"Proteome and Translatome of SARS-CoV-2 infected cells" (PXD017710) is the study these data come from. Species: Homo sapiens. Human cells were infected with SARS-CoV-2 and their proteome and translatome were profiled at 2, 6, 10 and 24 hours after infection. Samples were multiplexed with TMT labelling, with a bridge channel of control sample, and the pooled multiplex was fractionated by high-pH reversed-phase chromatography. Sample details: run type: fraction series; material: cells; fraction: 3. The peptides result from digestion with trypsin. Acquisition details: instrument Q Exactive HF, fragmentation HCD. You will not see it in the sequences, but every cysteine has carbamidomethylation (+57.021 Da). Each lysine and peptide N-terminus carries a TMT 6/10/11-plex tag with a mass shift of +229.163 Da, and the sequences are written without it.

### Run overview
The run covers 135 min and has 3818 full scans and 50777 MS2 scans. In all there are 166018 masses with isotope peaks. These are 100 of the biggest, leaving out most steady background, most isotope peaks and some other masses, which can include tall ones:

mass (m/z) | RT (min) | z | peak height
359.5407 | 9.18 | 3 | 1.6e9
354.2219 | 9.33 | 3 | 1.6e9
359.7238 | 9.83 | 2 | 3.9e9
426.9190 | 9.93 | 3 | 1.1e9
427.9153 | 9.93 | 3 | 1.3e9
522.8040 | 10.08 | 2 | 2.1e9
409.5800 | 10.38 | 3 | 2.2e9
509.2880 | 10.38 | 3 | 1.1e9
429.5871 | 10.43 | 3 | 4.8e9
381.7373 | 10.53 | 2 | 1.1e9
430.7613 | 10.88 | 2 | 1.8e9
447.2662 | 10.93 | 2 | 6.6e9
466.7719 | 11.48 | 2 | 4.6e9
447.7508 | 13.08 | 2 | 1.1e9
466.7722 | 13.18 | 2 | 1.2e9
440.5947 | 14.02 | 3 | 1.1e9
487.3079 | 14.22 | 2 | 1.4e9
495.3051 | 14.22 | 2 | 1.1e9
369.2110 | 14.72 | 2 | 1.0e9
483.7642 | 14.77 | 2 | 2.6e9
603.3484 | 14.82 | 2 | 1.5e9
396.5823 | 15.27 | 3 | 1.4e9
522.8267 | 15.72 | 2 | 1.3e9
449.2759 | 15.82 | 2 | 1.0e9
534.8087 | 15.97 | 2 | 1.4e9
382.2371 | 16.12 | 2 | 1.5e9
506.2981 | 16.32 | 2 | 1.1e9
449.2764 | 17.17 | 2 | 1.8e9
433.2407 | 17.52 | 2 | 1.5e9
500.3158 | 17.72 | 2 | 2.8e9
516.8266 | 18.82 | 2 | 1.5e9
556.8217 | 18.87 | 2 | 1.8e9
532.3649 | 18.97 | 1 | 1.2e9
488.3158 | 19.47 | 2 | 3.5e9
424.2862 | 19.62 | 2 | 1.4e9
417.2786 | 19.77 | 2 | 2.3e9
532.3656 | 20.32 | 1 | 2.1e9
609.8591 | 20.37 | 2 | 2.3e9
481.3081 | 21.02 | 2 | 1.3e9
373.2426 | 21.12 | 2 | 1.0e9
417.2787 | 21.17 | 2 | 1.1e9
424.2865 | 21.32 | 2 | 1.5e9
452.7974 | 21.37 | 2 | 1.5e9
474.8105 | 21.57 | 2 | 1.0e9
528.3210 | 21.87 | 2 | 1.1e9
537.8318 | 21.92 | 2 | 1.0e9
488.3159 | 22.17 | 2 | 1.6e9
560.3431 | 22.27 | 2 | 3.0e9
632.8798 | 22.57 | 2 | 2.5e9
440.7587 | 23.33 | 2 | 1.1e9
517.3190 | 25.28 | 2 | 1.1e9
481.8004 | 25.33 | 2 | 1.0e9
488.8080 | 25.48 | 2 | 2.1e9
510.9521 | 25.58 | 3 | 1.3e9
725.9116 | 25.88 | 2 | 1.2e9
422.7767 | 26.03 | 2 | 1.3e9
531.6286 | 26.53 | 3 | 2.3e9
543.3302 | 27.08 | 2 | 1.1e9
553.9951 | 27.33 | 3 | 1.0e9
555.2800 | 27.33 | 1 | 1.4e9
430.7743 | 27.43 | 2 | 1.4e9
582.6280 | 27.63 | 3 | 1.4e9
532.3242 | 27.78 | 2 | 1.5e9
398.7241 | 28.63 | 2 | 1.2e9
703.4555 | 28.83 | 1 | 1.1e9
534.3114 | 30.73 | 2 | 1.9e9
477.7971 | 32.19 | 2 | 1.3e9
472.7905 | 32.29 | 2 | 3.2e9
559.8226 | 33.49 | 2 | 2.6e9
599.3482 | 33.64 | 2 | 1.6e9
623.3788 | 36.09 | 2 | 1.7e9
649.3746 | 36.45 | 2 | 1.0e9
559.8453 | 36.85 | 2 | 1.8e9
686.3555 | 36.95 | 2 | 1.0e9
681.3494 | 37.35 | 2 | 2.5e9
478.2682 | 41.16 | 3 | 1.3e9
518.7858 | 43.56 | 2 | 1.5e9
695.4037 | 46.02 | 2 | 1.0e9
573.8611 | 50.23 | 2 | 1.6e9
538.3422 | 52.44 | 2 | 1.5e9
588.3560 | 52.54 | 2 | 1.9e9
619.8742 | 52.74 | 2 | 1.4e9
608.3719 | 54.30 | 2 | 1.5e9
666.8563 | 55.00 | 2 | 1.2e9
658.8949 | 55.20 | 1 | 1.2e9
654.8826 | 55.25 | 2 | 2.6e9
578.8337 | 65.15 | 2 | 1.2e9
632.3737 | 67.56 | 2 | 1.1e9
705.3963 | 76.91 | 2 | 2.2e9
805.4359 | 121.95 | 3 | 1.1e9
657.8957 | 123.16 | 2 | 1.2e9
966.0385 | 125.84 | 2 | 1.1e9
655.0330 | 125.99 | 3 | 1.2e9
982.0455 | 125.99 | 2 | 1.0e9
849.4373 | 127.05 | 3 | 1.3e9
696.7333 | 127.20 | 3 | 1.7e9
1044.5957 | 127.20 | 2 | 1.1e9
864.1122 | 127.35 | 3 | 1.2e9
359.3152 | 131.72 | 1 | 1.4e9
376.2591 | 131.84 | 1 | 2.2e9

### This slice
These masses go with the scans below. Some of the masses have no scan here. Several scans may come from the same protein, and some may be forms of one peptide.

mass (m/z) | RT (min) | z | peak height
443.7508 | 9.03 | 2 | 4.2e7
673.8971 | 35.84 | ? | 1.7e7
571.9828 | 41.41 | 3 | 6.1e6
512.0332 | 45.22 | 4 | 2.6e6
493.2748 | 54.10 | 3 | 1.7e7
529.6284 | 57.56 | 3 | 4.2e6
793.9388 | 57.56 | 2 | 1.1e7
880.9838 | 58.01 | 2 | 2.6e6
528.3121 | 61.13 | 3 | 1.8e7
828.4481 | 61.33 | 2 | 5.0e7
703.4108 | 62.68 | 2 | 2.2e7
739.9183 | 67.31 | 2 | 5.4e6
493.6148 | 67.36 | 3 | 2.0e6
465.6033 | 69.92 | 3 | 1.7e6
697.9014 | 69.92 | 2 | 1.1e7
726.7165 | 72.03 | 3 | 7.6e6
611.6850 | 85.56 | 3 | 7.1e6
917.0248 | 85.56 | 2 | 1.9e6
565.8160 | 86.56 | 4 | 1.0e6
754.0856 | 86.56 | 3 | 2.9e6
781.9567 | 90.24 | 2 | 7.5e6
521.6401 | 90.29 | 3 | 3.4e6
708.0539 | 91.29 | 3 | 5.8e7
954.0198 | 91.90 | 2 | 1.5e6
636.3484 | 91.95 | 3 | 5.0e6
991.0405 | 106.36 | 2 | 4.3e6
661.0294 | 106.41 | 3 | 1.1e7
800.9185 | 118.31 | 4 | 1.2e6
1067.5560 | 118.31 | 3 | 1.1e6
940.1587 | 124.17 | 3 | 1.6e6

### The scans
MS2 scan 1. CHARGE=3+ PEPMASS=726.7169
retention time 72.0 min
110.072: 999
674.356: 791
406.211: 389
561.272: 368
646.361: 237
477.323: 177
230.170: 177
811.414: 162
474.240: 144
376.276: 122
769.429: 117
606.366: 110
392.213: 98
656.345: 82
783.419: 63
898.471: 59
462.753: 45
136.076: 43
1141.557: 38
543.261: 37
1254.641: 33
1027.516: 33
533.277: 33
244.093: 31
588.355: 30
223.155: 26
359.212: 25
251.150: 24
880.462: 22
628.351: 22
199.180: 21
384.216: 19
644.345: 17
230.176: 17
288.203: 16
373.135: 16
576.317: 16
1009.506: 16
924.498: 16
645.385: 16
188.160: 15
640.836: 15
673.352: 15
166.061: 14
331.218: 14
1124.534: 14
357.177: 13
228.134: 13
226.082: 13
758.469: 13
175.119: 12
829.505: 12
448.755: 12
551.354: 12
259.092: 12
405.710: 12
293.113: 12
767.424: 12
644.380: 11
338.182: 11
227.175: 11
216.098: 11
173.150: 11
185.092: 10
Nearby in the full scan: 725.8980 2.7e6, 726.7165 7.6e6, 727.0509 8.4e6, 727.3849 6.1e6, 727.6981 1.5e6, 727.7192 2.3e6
Fragment annotation: 110.072 -> imm H; 136.076 -> imm Y; 199.180 -> int IL-CO; 216.098 -> int NE-CO; 223.155 -> int IH-CO; 226.082 -> int NE-H2O; 227.175 -> int IL; 228.134 -> int LN; 230.170 -> intact tag; 244.093 -> int NE; 251.150 -> int IH; 259.092 -> int EE; 293.113 -> int EY; 331.218 -> a1; 338.182 -> int SIH; 357.177 -> int LNE; 359.212 -> b1; 373.135 -> int NEE; 376.276 -> y1; 406.211 -> b5++; 462.753 -> b6++; 474.240 -> b2; 477.323 -> y2; 533.277 -> a3; 543.261 -> b3-H2O; 561.272 -> b3; 576.317 -> b8++; 588.355 -> y3-H2O; 606.366 -> y3; 640.836 -> b9++; 646.361 -> a4; 656.345 -> b4-H2O; 674.356 -> b4; 769.429 -> y4; 783.419 -> a5; 811.414 -> b5; 880.462 -> y5-H2O; 898.471 -> y5; 924.498 -> b6; 1009.506 -> y6-H2O; 1027.516 -> y6; 1124.534 -> y7-NH3; 1141.557 -> y7; 1254.641 -> y8
Plausible peptides: {"EDSIHILNEEYETK": "99%"}

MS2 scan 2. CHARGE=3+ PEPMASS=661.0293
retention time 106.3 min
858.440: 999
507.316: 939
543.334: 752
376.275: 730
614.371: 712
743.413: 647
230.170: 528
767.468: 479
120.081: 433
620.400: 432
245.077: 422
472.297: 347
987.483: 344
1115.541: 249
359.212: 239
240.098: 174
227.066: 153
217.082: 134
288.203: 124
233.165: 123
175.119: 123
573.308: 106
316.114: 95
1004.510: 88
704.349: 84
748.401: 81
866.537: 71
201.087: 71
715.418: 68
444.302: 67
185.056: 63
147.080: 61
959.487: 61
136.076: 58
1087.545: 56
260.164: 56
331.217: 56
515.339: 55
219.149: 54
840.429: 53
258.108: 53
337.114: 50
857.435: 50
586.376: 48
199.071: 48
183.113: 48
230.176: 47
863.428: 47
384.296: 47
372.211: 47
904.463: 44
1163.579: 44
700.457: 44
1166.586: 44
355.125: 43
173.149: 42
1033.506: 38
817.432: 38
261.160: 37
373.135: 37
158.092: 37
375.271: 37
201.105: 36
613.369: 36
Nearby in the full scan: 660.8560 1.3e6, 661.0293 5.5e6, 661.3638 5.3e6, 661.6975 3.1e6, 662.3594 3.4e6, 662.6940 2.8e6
Fragment annotation: 120.081 -> imm F; 201.087 -> int AE; 217.082 -> int ED-CO; 227.066 -> int ED-H2O; 230.170 -> intact tag; 233.165 -> int FL-CO; 240.098 -> int EQ-H2O; 245.077 -> int ED; 258.108 -> int EQ; 261.160 -> int FL; 316.114 -> int AED; 331.217 -> a1; 355.125 -> int DEQ-H2O; 359.212 -> b1; 373.135 -> int DEQ; 376.275 -> y1; 444.302 -> a2; 472.297 -> b2; 507.316 -> y2; 515.339 -> a3; 543.334 -> b3; 586.376 -> a4; 614.371 -> b4; 620.400 -> y3; 715.418 -> a5; 743.413 -> b5; 767.468 -> y4; 840.429 -> b6-H2O; 858.440 -> b6; 866.537 -> y5; 959.487 -> a7; 987.483 -> b7; 1087.545 -> a8; 1115.541 -> b8
Plausible peptides: {"ELAAEDEQVFLMK": "99%"}

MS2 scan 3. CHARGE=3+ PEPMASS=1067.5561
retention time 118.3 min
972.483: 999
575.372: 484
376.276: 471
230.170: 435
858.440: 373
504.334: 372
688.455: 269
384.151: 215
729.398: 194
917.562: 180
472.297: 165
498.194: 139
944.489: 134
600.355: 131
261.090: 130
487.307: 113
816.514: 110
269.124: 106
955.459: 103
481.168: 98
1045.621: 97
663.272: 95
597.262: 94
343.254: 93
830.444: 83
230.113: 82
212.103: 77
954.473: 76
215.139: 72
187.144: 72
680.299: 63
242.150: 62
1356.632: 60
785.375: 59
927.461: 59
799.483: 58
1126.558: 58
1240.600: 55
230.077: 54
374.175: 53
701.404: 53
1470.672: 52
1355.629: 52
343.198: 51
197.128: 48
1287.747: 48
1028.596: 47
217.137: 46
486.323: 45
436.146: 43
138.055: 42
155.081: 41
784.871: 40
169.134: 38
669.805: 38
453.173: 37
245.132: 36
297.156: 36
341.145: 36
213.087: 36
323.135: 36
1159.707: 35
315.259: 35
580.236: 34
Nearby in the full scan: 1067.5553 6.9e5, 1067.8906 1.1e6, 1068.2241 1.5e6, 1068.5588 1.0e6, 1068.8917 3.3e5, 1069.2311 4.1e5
Fragment annotation: 155.081 -> int PG; 187.144 -> int TI-CO; 197.128 -> int TI-H2O; 212.103 -> int NP; 215.139 -> int TI; 217.137 -> int IM-CO; 230.077 -> int ND; 230.113 -> int QT; 230.170 -> intact tag; 242.150 -> int LQ; 245.132 -> int IM; 261.090 -> int ME; 269.124 -> int NPG; 315.259 -> a1; 323.135 -> int ENP-H2O; 341.145 -> int ENP; 343.198 -> int LQT; 343.254 -> b1; 374.175 -> int IME; 376.276 -> y1; 384.151 -> int PGND; 472.297 -> b2; 486.323 -> y2-H2O; 487.307 -> y2-NH3; 498.194 -> int PGNDN; 504.334 -> y2; 575.372 -> y3; 597.262 -> int PGNDNV; 600.355 -> b3; 688.455 -> y4; 701.404 -> a4; 729.398 -> b4; 799.483 -> y5-NH3; 816.514 -> y5; 830.444 -> a5; 858.440 -> b5; 917.562 -> y6; 944.489 -> a6; 954.473 -> b6-H2O; 955.459 -> b6-NH3; 972.483 -> b6; 1028.596 -> y7-NH3; 1045.621 -> y7; 1126.558 -> b8; 1240.600 -> b9; 1287.747 -> y9; 1355.629 -> b10; 1356.632 -> b10 isotope
Plausible peptides: {"LEQEENPGNDNVTIMELQTQLAQK": "99%"}

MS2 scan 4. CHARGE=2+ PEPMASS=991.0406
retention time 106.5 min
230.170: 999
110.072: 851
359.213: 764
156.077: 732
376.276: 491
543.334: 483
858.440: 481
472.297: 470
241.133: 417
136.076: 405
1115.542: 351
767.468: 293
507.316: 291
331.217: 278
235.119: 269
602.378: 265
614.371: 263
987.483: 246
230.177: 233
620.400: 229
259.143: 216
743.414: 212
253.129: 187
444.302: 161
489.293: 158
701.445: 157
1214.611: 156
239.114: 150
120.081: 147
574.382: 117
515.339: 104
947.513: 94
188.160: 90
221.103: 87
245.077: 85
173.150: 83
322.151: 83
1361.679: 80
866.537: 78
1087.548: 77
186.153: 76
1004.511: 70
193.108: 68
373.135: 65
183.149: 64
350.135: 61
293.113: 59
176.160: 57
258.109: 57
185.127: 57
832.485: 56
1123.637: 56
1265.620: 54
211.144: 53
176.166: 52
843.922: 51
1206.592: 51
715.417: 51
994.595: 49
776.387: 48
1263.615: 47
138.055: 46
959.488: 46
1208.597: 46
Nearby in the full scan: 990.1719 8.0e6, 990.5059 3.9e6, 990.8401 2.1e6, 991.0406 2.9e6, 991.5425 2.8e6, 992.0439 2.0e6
The same neutral mass as scan 2, at another charge and at about the same time. Recurring here: that scan's b6, b7, b8, y1, y2, y3, y4 and y5.
Fragment annotation: 120.081 -> imm F; 185.127 -> int LA; 230.170 -> intact tag; 245.077 -> int ED; 258.109 -> int EQ; 331.217 -> a1; 359.213 -> b1; 373.135 -> int DEQ; 376.276 -> y1; 444.302 -> a2; 472.297 -> b2; 489.293 -> y6-NH3++; 507.316 -> y2; 515.339 -> a3; 543.334 -> b3; 614.371 -> b4; 620.400 -> y3; 715.417 -> a5; 743.414 -> b5; 767.468 -> y4; 858.440 -> b6; 866.537 -> y5; 959.488 -> a7; 987.483 -> b7; 994.595 -> y6; 1087.548 -> a8; 1115.542 -> b8; 1123.637 -> y7; 1214.611 -> b9; 1361.679 -> b10
Plausible peptides: {"ELAAEDEQVFLMK": "99%"}

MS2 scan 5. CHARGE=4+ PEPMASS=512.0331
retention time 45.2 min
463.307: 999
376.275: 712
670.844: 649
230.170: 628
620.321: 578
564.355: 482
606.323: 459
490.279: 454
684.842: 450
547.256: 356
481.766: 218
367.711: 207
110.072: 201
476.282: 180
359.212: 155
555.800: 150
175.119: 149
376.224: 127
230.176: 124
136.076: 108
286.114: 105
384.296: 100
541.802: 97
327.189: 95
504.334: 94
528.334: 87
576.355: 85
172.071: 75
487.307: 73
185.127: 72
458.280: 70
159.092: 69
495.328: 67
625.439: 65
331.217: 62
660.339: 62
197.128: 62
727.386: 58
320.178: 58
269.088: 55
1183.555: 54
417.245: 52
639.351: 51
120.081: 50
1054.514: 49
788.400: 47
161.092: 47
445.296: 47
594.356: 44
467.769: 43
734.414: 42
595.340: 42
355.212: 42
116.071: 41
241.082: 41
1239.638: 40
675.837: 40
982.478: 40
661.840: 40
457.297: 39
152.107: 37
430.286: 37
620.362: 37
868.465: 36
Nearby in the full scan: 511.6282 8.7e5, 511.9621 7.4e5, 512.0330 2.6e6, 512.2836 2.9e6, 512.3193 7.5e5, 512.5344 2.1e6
Fragment annotation: 110.072 -> imm H; 230.170 -> intact tag; 327.189 -> b6+++; 331.217 -> a1; 359.212 -> b1; 367.711 -> b4-NH3++; 376.224 -> b4++; 376.275 -> y1; 417.245 -> b5-NH3++; 430.286 -> a2; 445.296 -> y2-H2O; 458.280 -> b2; 463.307 -> y2; 481.766 -> b6-NH3++; 490.279 -> b6++; 555.800 -> b7++; 564.355 -> y3; 595.340 -> b3; 620.321 -> b8++; 675.837 -> b9-H2O++; 684.842 -> b9++; 734.414 -> b4-NH3; 1239.638 -> b8
Plausible peptides: {"EVHRVEMEELTSK": "99%"}

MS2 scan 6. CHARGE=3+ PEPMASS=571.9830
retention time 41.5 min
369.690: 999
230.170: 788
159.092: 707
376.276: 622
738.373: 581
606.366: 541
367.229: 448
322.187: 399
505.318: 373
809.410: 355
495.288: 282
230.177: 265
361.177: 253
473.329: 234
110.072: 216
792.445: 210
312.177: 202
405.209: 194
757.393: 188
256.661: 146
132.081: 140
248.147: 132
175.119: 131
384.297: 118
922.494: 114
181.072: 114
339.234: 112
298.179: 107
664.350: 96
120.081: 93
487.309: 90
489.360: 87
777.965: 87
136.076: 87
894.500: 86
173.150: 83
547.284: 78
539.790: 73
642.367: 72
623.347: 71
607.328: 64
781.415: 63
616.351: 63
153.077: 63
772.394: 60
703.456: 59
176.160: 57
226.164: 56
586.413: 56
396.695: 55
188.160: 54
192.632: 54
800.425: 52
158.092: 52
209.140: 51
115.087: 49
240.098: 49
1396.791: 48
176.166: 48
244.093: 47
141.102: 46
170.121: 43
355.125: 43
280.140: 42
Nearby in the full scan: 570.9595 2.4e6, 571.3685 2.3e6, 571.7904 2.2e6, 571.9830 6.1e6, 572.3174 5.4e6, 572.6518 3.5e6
Fragment annotation: 110.072 -> imm H; 159.092 -> imm W; 230.170 -> intact tag; 244.093 -> int QD; 248.147 -> b2++; 312.177 -> b3++; 339.234 -> a1; 361.177 -> b4-NH3++; 367.229 -> b1; 369.690 -> b4++; 376.276 -> y1; 396.695 -> b5-NH3++; 405.209 -> b5++; 487.309 -> y2-H2O; 495.288 -> b2; 505.318 -> y2; 606.366 -> y3; 623.347 -> b3; 738.373 -> b4; 781.415 -> a5; 792.445 -> y4; 809.410 -> b5; 894.500 -> a6; 922.494 -> b6
Plausible peptides: {"HQQDALWTEK": "99%"}

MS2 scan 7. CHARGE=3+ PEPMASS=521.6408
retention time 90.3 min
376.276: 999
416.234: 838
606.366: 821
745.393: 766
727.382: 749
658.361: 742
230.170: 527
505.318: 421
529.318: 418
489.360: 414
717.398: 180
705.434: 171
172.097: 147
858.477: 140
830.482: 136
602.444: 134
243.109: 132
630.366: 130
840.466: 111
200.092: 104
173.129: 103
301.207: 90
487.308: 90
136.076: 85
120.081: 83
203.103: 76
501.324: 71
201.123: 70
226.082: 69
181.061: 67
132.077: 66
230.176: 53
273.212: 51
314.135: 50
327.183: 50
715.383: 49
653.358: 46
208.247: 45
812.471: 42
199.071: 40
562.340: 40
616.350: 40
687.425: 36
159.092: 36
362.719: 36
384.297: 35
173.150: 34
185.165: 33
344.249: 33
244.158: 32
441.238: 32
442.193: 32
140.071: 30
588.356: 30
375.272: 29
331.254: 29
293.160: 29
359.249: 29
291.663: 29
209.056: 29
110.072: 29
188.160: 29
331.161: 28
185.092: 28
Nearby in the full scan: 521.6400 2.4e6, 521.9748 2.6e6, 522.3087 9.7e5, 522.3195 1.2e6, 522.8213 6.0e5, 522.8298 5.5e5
Fragment annotation: 173.129 -> int SL-CO; 201.123 -> int SL; 230.170 -> intact tag; 244.158 -> y2-H2O++; 273.212 -> a1; 301.207 -> b1; 359.249 -> y1-NH3; 376.276 -> y1; 416.234 -> b2; 487.308 -> y2-H2O; 501.324 -> a3; 505.318 -> y2; 529.318 -> b3; 588.356 -> y3-H2O; 606.366 -> y3; 630.366 -> a4; 658.361 -> b4; 687.425 -> y4-H2O; 705.434 -> y4; 717.398 -> a5; 727.382 -> b5-H2O; 745.393 -> b5; 830.482 -> a6; 840.466 -> b6-H2O; 858.477 -> b6
Plausible peptides: {"ADIESLVTEK": "99%"}

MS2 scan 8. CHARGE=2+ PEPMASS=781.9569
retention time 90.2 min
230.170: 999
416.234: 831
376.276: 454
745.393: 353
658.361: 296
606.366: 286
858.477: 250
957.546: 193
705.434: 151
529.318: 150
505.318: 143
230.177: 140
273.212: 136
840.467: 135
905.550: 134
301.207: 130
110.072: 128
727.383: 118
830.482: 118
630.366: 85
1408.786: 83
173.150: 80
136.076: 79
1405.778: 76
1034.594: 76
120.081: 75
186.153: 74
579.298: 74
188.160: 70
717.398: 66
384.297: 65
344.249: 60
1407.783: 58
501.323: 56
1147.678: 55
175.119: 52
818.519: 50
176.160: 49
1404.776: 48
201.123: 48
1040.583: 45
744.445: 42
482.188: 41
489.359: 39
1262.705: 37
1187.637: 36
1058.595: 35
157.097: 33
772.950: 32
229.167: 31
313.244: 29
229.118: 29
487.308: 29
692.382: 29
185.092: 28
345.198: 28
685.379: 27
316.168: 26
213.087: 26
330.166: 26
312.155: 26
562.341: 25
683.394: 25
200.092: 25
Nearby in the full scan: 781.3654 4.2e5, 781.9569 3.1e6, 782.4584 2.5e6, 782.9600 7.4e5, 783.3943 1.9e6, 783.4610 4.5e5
Same neutral mass as scan 7, in a different charge state and at about the same time. Shared peaks include scan 7's b3, b4, b5, b6, y1, y2, y3 and y4.
Fragment annotation: 201.123 -> int SL; 229.118 -> int DI; 230.170 -> intact tag; 273.212 -> a1; 301.207 -> b1; 312.155 -> int IES-H2O; 330.166 -> int IES; 376.276 -> y1; 416.234 -> b2; 487.308 -> y2-H2O; 501.323 -> a3; 505.318 -> y2; 529.318 -> b3; 606.366 -> y3; 630.366 -> a4; 658.361 -> b4; 705.434 -> y4; 717.398 -> a5; 727.383 -> b5-H2O; 745.393 -> b5; 772.950 -> precursor-H2O++; 818.519 -> y5; 830.482 -> a6; 840.467 -> b6-H2O; 858.477 -> b6; 905.550 -> y6; 957.546 -> b7; 1034.594 -> y7; 1040.583 -> b8-H2O; 1058.595 -> b8; 1147.678 -> y8; 1187.637 -> b9; 1262.705 -> y9
Plausible peptides: {"ADIESLVTEK": "99%"}

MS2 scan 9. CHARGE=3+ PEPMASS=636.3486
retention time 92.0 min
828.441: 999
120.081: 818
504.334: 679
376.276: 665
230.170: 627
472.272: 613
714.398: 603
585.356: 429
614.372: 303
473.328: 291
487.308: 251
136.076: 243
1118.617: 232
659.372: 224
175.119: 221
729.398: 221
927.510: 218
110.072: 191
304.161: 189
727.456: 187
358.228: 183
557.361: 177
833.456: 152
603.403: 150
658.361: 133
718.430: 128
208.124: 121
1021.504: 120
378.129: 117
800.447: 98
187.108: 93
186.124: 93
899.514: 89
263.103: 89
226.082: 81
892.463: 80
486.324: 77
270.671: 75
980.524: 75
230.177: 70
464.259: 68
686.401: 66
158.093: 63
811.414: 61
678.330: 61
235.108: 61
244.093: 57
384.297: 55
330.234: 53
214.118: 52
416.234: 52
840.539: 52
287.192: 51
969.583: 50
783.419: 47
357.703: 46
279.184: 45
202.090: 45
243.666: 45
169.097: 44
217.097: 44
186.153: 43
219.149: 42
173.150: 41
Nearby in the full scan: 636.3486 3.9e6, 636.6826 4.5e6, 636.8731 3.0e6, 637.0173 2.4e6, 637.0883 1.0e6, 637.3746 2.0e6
Fragment annotation: 120.081 -> imm F; 186.124 -> int NV-CO; 214.118 -> int NV; 226.082 -> int EN-H2O; 230.170 -> intact tag; 235.108 -> int FD-CO; 244.093 -> int EN; 263.103 -> int FD; 330.234 -> a1; 358.228 -> b1; 376.276 -> y1; 378.129 -> int FDD; 472.272 -> b2; 486.324 -> y2-H2O; 487.308 -> y2-NH3; 504.334 -> y2; 557.361 -> a3; 585.356 -> b3; 603.403 -> y3; 686.401 -> a4; 714.398 -> b4; 718.430 -> y4; 800.447 -> a5; 811.414 -> b5-NH3; 828.441 -> b5; 833.456 -> y5; 899.514 -> a6; 927.510 -> b6; 980.524 -> y6
Plausible peptides: {"QNLENVFDDVQK": "99%"}

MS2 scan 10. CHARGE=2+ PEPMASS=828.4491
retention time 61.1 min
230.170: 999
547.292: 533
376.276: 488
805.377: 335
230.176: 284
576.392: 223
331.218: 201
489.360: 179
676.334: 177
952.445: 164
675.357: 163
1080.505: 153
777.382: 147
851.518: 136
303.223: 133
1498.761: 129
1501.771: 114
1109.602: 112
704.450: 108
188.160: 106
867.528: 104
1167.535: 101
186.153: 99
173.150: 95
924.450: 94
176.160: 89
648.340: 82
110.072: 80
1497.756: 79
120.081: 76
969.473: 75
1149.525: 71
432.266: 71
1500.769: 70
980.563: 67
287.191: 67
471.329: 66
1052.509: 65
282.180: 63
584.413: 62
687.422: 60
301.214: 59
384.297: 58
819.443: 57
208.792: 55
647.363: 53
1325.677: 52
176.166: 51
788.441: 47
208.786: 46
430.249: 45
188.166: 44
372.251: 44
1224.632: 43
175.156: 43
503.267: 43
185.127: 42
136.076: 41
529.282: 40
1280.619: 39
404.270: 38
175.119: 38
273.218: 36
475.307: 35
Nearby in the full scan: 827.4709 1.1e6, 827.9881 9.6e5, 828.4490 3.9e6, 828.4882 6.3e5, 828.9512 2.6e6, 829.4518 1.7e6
Fragment annotation: 120.081 -> imm F; 230.170 -> intact tag; 303.223 -> a1; 331.218 -> b1; 376.276 -> y1; 404.270 -> a2; 432.266 -> b2; 489.360 -> y2; 529.282 -> b3-H2O; 547.292 -> b3; 576.392 -> y3; 648.340 -> a4; 676.334 -> b4; 687.422 -> y4-NH3; 704.450 -> y4; 777.382 -> a5; 805.377 -> b5; 819.443 -> precursor-H2O++; 851.518 -> y5; 924.450 -> a6; 952.445 -> b6; 980.563 -> y6; 1052.509 -> a7; 1080.505 -> b7; 1109.602 -> y7; 1149.525 -> b8-H2O; 1167.535 -> b8; 1224.632 -> y8; 1280.619 -> b9; 1325.677 -> y9
Plausible peptides: {"TTDEEFQSLK": "99%"}

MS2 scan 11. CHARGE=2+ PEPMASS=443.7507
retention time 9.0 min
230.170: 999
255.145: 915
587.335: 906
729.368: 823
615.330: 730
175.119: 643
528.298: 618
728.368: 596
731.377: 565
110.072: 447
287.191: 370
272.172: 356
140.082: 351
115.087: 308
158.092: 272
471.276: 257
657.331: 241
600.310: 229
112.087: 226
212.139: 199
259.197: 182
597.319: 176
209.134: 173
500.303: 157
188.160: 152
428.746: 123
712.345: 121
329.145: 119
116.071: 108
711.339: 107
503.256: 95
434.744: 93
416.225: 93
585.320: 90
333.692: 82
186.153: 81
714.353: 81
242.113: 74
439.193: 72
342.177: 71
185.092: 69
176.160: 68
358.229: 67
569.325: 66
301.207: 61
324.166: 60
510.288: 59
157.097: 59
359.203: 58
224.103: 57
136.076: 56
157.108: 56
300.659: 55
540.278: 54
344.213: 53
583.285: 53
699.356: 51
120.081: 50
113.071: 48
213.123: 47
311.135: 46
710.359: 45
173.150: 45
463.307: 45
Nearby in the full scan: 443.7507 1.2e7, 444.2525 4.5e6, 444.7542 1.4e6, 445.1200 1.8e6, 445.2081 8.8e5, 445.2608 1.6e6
Fragment annotation: 112.087 -> imm R-NH3; 157.108 -> y1-H2O; 158.092 -> y1-NH3; 175.119 -> y1; 224.103 -> int PSG-H2O; 230.170 -> intact tag; 242.113 -> int PSG; 255.145 -> y2-NH3; 259.197 -> a1; 272.172 -> y2; 287.191 -> b1; 300.659 -> y6++; 329.145 -> int PSGS; 342.177 -> y3-NH3; 359.203 -> y3; 416.225 -> y4; 434.744 -> precursor-H2O++; 471.276 -> b3; 500.303 -> a4; 503.256 -> y5; 510.288 -> b4-H2O; 528.298 -> b4; 583.285 -> y6-NH3; 587.335 -> a5; 597.319 -> b5-H2O; 600.310 -> y6; 615.330 -> b5
Plausible peptides: {"GPSGSPR": "99%"}

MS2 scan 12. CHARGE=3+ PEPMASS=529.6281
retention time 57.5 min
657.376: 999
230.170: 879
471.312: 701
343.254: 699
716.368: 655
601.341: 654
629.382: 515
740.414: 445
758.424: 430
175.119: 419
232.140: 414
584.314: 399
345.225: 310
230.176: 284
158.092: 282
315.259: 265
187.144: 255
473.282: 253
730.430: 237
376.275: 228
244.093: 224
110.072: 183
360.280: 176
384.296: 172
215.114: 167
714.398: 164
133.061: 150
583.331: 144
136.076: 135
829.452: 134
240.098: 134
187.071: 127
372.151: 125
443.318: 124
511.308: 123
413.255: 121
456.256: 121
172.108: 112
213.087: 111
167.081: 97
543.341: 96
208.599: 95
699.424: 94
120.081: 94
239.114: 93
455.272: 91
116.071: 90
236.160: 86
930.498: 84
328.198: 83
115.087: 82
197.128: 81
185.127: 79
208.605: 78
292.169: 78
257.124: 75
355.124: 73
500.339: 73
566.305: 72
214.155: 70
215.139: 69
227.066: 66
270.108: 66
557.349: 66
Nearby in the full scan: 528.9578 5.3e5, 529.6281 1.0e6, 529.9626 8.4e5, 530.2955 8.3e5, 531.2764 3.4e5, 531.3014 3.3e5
Fragment annotation: 158.092 -> y1-NH3; 175.119 -> y1; 187.071 -> int GE; 187.144 -> int TL-CO; 197.128 -> int TL-H2O; 215.114 -> y2-NH3; 215.139 -> int TL; 230.170 -> intact tag; 232.140 -> y2; 244.093 -> int DQ; 257.124 -> int QQ; 315.259 -> a1; 328.198 -> y3-NH3; 343.254 -> b1; 345.225 -> y3; 372.151 -> int DQQ; 443.318 -> a2; 455.272 -> y4-H2O; 456.256 -> y4-NH3; 471.312 -> b2; 473.282 -> y4; 500.339 -> a3; 511.308 -> b3-NH3; 584.314 -> y5-NH3; 601.341 -> y5; 629.382 -> a4; 657.376 -> b4; 716.368 -> y6; 730.430 -> a5; 740.414 -> b5-H2O; 758.424 -> b5; 829.452 -> y7; 930.498 -> y8
Plausible peptides: {"LQGETLDQQLGR": "99%"}

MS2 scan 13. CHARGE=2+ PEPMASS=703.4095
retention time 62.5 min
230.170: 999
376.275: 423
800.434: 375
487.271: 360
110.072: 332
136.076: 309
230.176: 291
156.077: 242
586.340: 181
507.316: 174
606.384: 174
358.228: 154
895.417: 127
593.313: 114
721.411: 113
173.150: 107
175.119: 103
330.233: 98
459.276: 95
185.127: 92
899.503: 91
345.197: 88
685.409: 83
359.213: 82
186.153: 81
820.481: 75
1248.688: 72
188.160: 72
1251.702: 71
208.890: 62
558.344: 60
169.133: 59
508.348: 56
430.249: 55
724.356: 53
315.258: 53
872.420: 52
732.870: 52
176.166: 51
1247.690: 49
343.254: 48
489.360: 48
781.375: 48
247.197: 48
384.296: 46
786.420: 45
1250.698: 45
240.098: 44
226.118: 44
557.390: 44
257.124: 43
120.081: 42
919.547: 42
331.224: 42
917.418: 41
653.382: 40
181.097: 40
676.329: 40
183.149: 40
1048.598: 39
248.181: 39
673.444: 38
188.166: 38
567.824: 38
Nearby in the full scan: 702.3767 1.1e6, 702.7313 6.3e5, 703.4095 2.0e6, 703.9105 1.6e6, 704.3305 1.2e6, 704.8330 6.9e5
Fragment annotation: 230.170 -> intact tag; 330.233 -> a1; 358.228 -> b1; 376.275 -> y1; 459.276 -> a2; 487.271 -> b2; 507.316 -> y2; 558.344 -> a3; 586.340 -> b3; 606.384 -> y3; 685.409 -> b4; 721.411 -> y4; 800.434 -> b5; 820.481 -> y5; 899.503 -> b6; 919.547 -> y6; 1048.598 -> y7
Plausible peptides: {"QEVVDVMK": "99%"}

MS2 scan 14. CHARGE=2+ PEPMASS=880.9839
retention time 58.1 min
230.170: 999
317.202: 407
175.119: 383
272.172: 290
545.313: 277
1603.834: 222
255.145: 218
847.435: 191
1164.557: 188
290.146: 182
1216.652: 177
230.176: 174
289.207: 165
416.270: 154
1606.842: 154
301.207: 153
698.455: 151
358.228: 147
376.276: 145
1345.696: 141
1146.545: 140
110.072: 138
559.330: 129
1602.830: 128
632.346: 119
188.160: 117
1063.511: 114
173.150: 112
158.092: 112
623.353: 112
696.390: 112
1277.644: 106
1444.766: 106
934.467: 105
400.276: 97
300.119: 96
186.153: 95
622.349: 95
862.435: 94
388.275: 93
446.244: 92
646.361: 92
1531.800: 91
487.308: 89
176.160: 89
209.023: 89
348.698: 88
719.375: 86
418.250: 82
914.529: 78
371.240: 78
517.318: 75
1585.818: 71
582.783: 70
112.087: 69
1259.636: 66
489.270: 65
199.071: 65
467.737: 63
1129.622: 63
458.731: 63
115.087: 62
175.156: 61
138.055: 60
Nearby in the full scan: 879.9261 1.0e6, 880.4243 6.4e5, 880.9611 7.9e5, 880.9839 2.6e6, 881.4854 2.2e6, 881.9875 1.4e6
Fragment annotation: 112.087 -> imm R-NH3; 158.092 -> y1-NH3; 175.119 -> y1; 230.170 -> intact tag; 255.145 -> y2-NH3; 272.172 -> y2; 289.207 -> a1; 317.202 -> b1; 371.240 -> y3; 388.275 -> a2; 416.270 -> b2; 517.318 -> a3; 545.313 -> b3; 632.346 -> b4; 698.455 -> y6; 719.375 -> b5; 847.435 -> b6; 914.529 -> y8; 934.467 -> b7; 1063.511 -> b8; 1129.622 -> y10; 1146.545 -> b9-H2O; 1164.557 -> b9; 1216.652 -> y11; 1259.636 -> b10-H2O; 1277.644 -> b10; 1345.696 -> y12; 1444.766 -> y13
Plausible peptides: {"SVESSQSETLIVPR": "99%"}

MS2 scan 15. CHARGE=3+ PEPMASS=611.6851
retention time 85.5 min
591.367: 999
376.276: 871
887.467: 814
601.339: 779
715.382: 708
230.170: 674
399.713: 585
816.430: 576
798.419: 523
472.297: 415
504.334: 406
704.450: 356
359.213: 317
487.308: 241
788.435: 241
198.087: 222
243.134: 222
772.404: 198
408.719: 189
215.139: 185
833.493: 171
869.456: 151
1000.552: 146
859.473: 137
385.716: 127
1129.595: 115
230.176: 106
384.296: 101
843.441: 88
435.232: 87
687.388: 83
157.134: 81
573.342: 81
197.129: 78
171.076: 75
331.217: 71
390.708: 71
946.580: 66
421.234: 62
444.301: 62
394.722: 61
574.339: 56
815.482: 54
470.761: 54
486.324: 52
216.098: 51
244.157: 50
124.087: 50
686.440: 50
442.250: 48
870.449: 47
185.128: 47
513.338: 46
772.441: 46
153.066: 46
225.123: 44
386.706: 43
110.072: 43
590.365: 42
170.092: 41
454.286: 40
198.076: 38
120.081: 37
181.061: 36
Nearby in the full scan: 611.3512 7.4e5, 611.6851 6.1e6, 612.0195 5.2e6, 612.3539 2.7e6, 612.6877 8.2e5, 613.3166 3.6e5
Fragment annotation: 157.134 -> int AL-CO; 185.128 -> int AL; 198.087 -> int NT-H2O; 215.139 -> int LE-CO; 216.098 -> int NT; 225.123 -> int LE-H2O; 230.170 -> intact tag; 243.134 -> int LE; 244.157 -> y2-NH3++; 331.217 -> a1; 359.213 -> b1; 376.276 -> y1; 444.301 -> a2; 454.286 -> b2-H2O; 472.297 -> b2; 486.324 -> y2-H2O; 487.308 -> y2-NH3; 504.334 -> y2; 573.342 -> a3; 574.339 -> y3-NH3; 591.367 -> y3; 601.339 -> b3; 686.440 -> y4-H2O; 687.388 -> a4; 704.450 -> y4; 715.382 -> b4; 788.435 -> a5; 798.419 -> b5-H2O; 815.482 -> y5-H2O; 816.430 -> b5; 833.493 -> y5; 859.473 -> a6; 869.456 -> b6-H2O; 887.467 -> b6; 946.580 -> y6; 1000.552 -> b7; 1129.595 -> b8
Plausible peptides: {"ELENTALELSQK": "99%"}

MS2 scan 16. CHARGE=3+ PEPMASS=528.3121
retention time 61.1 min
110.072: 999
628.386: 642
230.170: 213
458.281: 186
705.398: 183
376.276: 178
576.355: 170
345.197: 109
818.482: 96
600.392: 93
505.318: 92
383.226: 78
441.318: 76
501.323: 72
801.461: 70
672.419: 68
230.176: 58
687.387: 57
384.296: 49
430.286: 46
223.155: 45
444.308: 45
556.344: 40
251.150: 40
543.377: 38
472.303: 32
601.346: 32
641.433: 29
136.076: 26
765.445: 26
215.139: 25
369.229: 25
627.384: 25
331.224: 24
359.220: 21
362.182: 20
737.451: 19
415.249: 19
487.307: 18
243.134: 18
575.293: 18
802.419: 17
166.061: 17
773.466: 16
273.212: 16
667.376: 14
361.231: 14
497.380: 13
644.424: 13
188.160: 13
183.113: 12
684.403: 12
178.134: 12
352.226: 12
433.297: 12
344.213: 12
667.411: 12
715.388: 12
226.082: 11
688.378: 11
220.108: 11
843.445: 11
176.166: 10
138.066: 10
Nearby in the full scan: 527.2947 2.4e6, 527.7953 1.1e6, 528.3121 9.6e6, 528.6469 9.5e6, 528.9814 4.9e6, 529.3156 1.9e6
Fragment annotation: 110.072 -> imm H; 215.139 -> int LE-CO; 223.155 -> int HL-CO; 230.170 -> intact tag; 243.134 -> int LE; 251.150 -> int HL; 345.197 -> b1; 376.276 -> y1; 383.226 -> b5++; 430.286 -> a2; 458.281 -> b2; 487.307 -> y2-H2O; 501.323 -> a3; 505.318 -> y2; 576.355 -> y3; 600.392 -> a4; 628.386 -> b4; 687.387 -> y4-H2O; 688.378 -> y4-NH3; 705.398 -> y4; 737.451 -> a5; 765.445 -> b5; 801.461 -> y5-NH3; 818.482 -> y5
Plausible peptides: {"DLAVHLEAEK": "99%"}

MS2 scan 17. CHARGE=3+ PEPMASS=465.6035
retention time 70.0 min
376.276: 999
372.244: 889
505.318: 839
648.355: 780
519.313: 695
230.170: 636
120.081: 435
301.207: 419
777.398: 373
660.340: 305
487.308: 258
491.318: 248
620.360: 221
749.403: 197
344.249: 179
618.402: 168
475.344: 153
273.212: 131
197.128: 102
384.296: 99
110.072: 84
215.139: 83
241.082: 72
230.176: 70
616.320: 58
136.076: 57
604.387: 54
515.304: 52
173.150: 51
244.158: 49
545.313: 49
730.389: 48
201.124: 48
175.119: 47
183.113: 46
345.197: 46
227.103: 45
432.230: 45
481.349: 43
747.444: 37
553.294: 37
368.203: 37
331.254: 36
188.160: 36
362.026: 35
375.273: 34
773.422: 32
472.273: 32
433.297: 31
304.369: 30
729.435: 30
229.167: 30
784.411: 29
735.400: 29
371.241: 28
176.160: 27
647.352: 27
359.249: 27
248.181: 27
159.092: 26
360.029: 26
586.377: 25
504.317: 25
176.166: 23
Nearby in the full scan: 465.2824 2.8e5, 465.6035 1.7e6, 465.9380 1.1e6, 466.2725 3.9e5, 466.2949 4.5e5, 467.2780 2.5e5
Fragment annotation: 120.081 -> imm F; 230.170 -> intact tag; 244.158 -> y2-H2O++; 273.212 -> a1; 301.207 -> b1; 344.249 -> a2; 359.249 -> y1-NH3; 372.244 -> b2; 376.276 -> y1; 487.308 -> y2-H2O; 491.318 -> a3; 505.318 -> y2; 519.313 -> b3; 618.402 -> y3; 620.360 -> a4; 648.355 -> b4; 729.435 -> y4-H2O; 747.444 -> y4; 749.403 -> a5; 777.398 -> b5
Plausible peptides: {"AAFEELEK": "99%"}

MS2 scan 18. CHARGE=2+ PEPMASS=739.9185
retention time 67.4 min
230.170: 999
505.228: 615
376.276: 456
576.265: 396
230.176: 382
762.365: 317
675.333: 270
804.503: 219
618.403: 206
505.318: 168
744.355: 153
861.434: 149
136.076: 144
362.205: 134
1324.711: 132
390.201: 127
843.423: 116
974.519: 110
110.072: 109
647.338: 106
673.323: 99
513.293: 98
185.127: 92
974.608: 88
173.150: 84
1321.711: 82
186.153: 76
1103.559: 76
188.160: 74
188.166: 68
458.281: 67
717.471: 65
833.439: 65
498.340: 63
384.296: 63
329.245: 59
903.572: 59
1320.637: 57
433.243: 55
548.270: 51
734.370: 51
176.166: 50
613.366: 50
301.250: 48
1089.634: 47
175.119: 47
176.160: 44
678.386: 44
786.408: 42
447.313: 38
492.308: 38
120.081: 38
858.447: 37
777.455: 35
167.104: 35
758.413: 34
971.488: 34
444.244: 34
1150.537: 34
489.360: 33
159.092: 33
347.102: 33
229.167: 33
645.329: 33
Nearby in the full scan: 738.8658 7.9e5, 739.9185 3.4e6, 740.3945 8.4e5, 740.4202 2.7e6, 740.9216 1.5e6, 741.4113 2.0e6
Fragment annotation: 230.170 -> intact tag; 362.205 -> a1; 376.276 -> y1; 390.201 -> b1; 505.228 -> b2; 505.318 -> y2; 548.270 -> a3; 576.265 -> b3; 618.403 -> y3; 647.338 -> a4; 675.333 -> b4; 717.471 -> y4; 734.370 -> a5; 744.355 -> b5-H2O; 762.365 -> b5; 804.503 -> y5; 833.439 -> a6; 843.423 -> b6-H2O; 861.434 -> b6; 903.572 -> y6; 974.519 -> b7; 974.608 -> y7; 1089.634 -> y8; 1103.559 -> b8
Plausible peptides: {"CDAVSVLEK": "99%"}

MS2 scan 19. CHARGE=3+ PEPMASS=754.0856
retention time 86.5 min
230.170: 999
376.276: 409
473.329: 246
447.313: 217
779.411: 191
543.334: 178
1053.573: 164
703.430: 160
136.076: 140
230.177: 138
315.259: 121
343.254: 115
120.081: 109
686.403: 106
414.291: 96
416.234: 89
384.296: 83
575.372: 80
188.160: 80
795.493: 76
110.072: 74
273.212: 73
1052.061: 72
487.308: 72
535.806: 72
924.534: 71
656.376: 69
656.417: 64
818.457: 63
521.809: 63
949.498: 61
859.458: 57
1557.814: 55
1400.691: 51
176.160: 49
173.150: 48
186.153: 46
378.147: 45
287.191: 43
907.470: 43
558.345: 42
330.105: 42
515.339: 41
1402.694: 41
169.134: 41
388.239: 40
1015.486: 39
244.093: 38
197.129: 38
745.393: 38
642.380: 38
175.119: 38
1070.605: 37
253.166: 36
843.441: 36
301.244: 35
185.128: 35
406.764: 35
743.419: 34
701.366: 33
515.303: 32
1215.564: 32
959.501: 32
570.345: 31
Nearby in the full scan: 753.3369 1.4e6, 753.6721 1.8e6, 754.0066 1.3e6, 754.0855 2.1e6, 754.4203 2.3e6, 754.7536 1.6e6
Fragment annotation: 230.170 -> intact tag; 244.093 -> int DQ; 315.259 -> a1; 343.254 -> b1; 376.276 -> y1; 406.764 -> b5++; 414.291 -> b2; 447.313 -> y2; 515.339 -> a3; 535.806 -> b7++; 543.334 -> b3; 558.345 -> y3-NH3; 575.372 -> y3; 656.376 -> b9++; 656.417 -> b4; 686.403 -> y4-NH3; 703.430 -> y4; 779.411 -> b11++; 795.493 -> b5-NH3; 818.457 -> y5; 843.441 -> b12++; 859.458 -> y12++; 907.470 -> b13++; 924.534 -> b6-NH3; 949.498 -> y6; 959.501 -> y14++; 1053.573 -> b7-NH3; 1070.605 -> b7; 1557.814 -> b11
Plausible peptides: {"IAELREELQMDQQAK": "99%"}

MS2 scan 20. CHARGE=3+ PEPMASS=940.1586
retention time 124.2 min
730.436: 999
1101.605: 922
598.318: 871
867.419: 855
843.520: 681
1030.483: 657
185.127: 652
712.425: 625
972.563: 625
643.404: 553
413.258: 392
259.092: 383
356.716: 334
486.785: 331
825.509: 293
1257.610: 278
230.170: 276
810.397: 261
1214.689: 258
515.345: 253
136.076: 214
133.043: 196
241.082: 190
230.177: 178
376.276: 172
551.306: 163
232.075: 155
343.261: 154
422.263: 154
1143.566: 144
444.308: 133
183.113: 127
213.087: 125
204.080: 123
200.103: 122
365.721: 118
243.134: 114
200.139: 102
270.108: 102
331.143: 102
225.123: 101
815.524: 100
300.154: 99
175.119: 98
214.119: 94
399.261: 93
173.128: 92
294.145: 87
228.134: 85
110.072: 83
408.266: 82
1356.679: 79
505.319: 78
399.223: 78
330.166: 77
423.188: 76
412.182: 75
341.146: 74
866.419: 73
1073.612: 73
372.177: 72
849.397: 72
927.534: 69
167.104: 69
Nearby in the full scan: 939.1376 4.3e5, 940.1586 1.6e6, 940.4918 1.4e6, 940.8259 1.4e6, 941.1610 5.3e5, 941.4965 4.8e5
Fragment annotation: no ion series assigned
Plausible peptides: no confident match

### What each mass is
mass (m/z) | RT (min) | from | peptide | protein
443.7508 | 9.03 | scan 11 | GPSGSPR | DYNC1LI2
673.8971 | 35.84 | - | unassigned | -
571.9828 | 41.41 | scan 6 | HQQDALWTEK | GOLGA4
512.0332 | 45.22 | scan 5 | EVHRVEMEELTSK | GOLGA4
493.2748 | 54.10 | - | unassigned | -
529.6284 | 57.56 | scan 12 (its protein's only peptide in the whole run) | LQGETLDQQLGR | NPC1 (rests on one peptide)
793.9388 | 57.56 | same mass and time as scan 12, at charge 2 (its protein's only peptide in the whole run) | LQGETLDQQLGR | NPC1 (rests on one peptide)
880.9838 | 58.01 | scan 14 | SVESSQSETLIVPR | GOLGA4
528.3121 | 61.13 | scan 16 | DLAVHLEAEK | GOLGA4
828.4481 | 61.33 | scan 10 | TTDEEFQSLK | GOLGA4
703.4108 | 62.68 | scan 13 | QEVVDVMK | GOLGA4
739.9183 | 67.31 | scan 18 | CDAVSVLEK | DYNC1LI2
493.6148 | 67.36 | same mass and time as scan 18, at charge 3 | CDAVSVLEK | DYNC1LI2
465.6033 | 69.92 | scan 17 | AAFEELEK | GOLGA4
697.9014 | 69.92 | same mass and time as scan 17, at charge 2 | AAFEELEK | GOLGA4
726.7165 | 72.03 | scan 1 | EDSIHILNEEYETK | GOLGA4
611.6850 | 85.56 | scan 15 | ELENTALELSQK | GOLGA4
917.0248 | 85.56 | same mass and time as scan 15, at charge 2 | ELENTALELSQK | GOLGA4
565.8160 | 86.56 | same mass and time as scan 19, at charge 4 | IAELREELQMDQQAK | GOLGA4
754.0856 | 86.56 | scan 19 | IAELREELQMDQQAK | GOLGA4
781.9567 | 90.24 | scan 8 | ADIESLVTEK | GOLGA4
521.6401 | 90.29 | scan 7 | ADIESLVTEK | GOLGA4
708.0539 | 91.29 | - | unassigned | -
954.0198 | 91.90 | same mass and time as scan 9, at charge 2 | QNLENVFDDVQK | GOLGA4
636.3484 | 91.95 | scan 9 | QNLENVFDDVQK | GOLGA4
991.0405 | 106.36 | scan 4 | ELAAEDEQVFLMK | DYNC1LI2
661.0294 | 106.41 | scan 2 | ELAAEDEQVFLMK | DYNC1LI2
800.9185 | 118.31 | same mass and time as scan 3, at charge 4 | LEQEENPGNDNVTIMELQTQLAQK | GOLGA4
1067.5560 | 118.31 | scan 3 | LEQEENPGNDNVTIMELQTQLAQK | GOLGA4
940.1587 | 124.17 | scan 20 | unassigned | -

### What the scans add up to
- Scans 1, 3, 5, 6, 7, 8, 9, 10, 13, 14, 15, 16, 17 and 19: 13 peptides of Golgin subfamily A member 4 (GOLGA4, Q13439). These scans cover residues 189-203, 411-418, 464-471, 589-598, 621-630, 935-948, 984-995, 1180-1189, 1311-1320, 1697-1710, 1829-1840, 1868-1880 and 2092-2115 of its 2230 residues.
- Scans 2, 4, 11 and 18: 3 peptides of Cytoplasmic dynein 1 light intermediate chain 2 (DYNC1LI2, O43237). These scans cover residues 234-242, 353-365 and 387-393 of its 492 residues.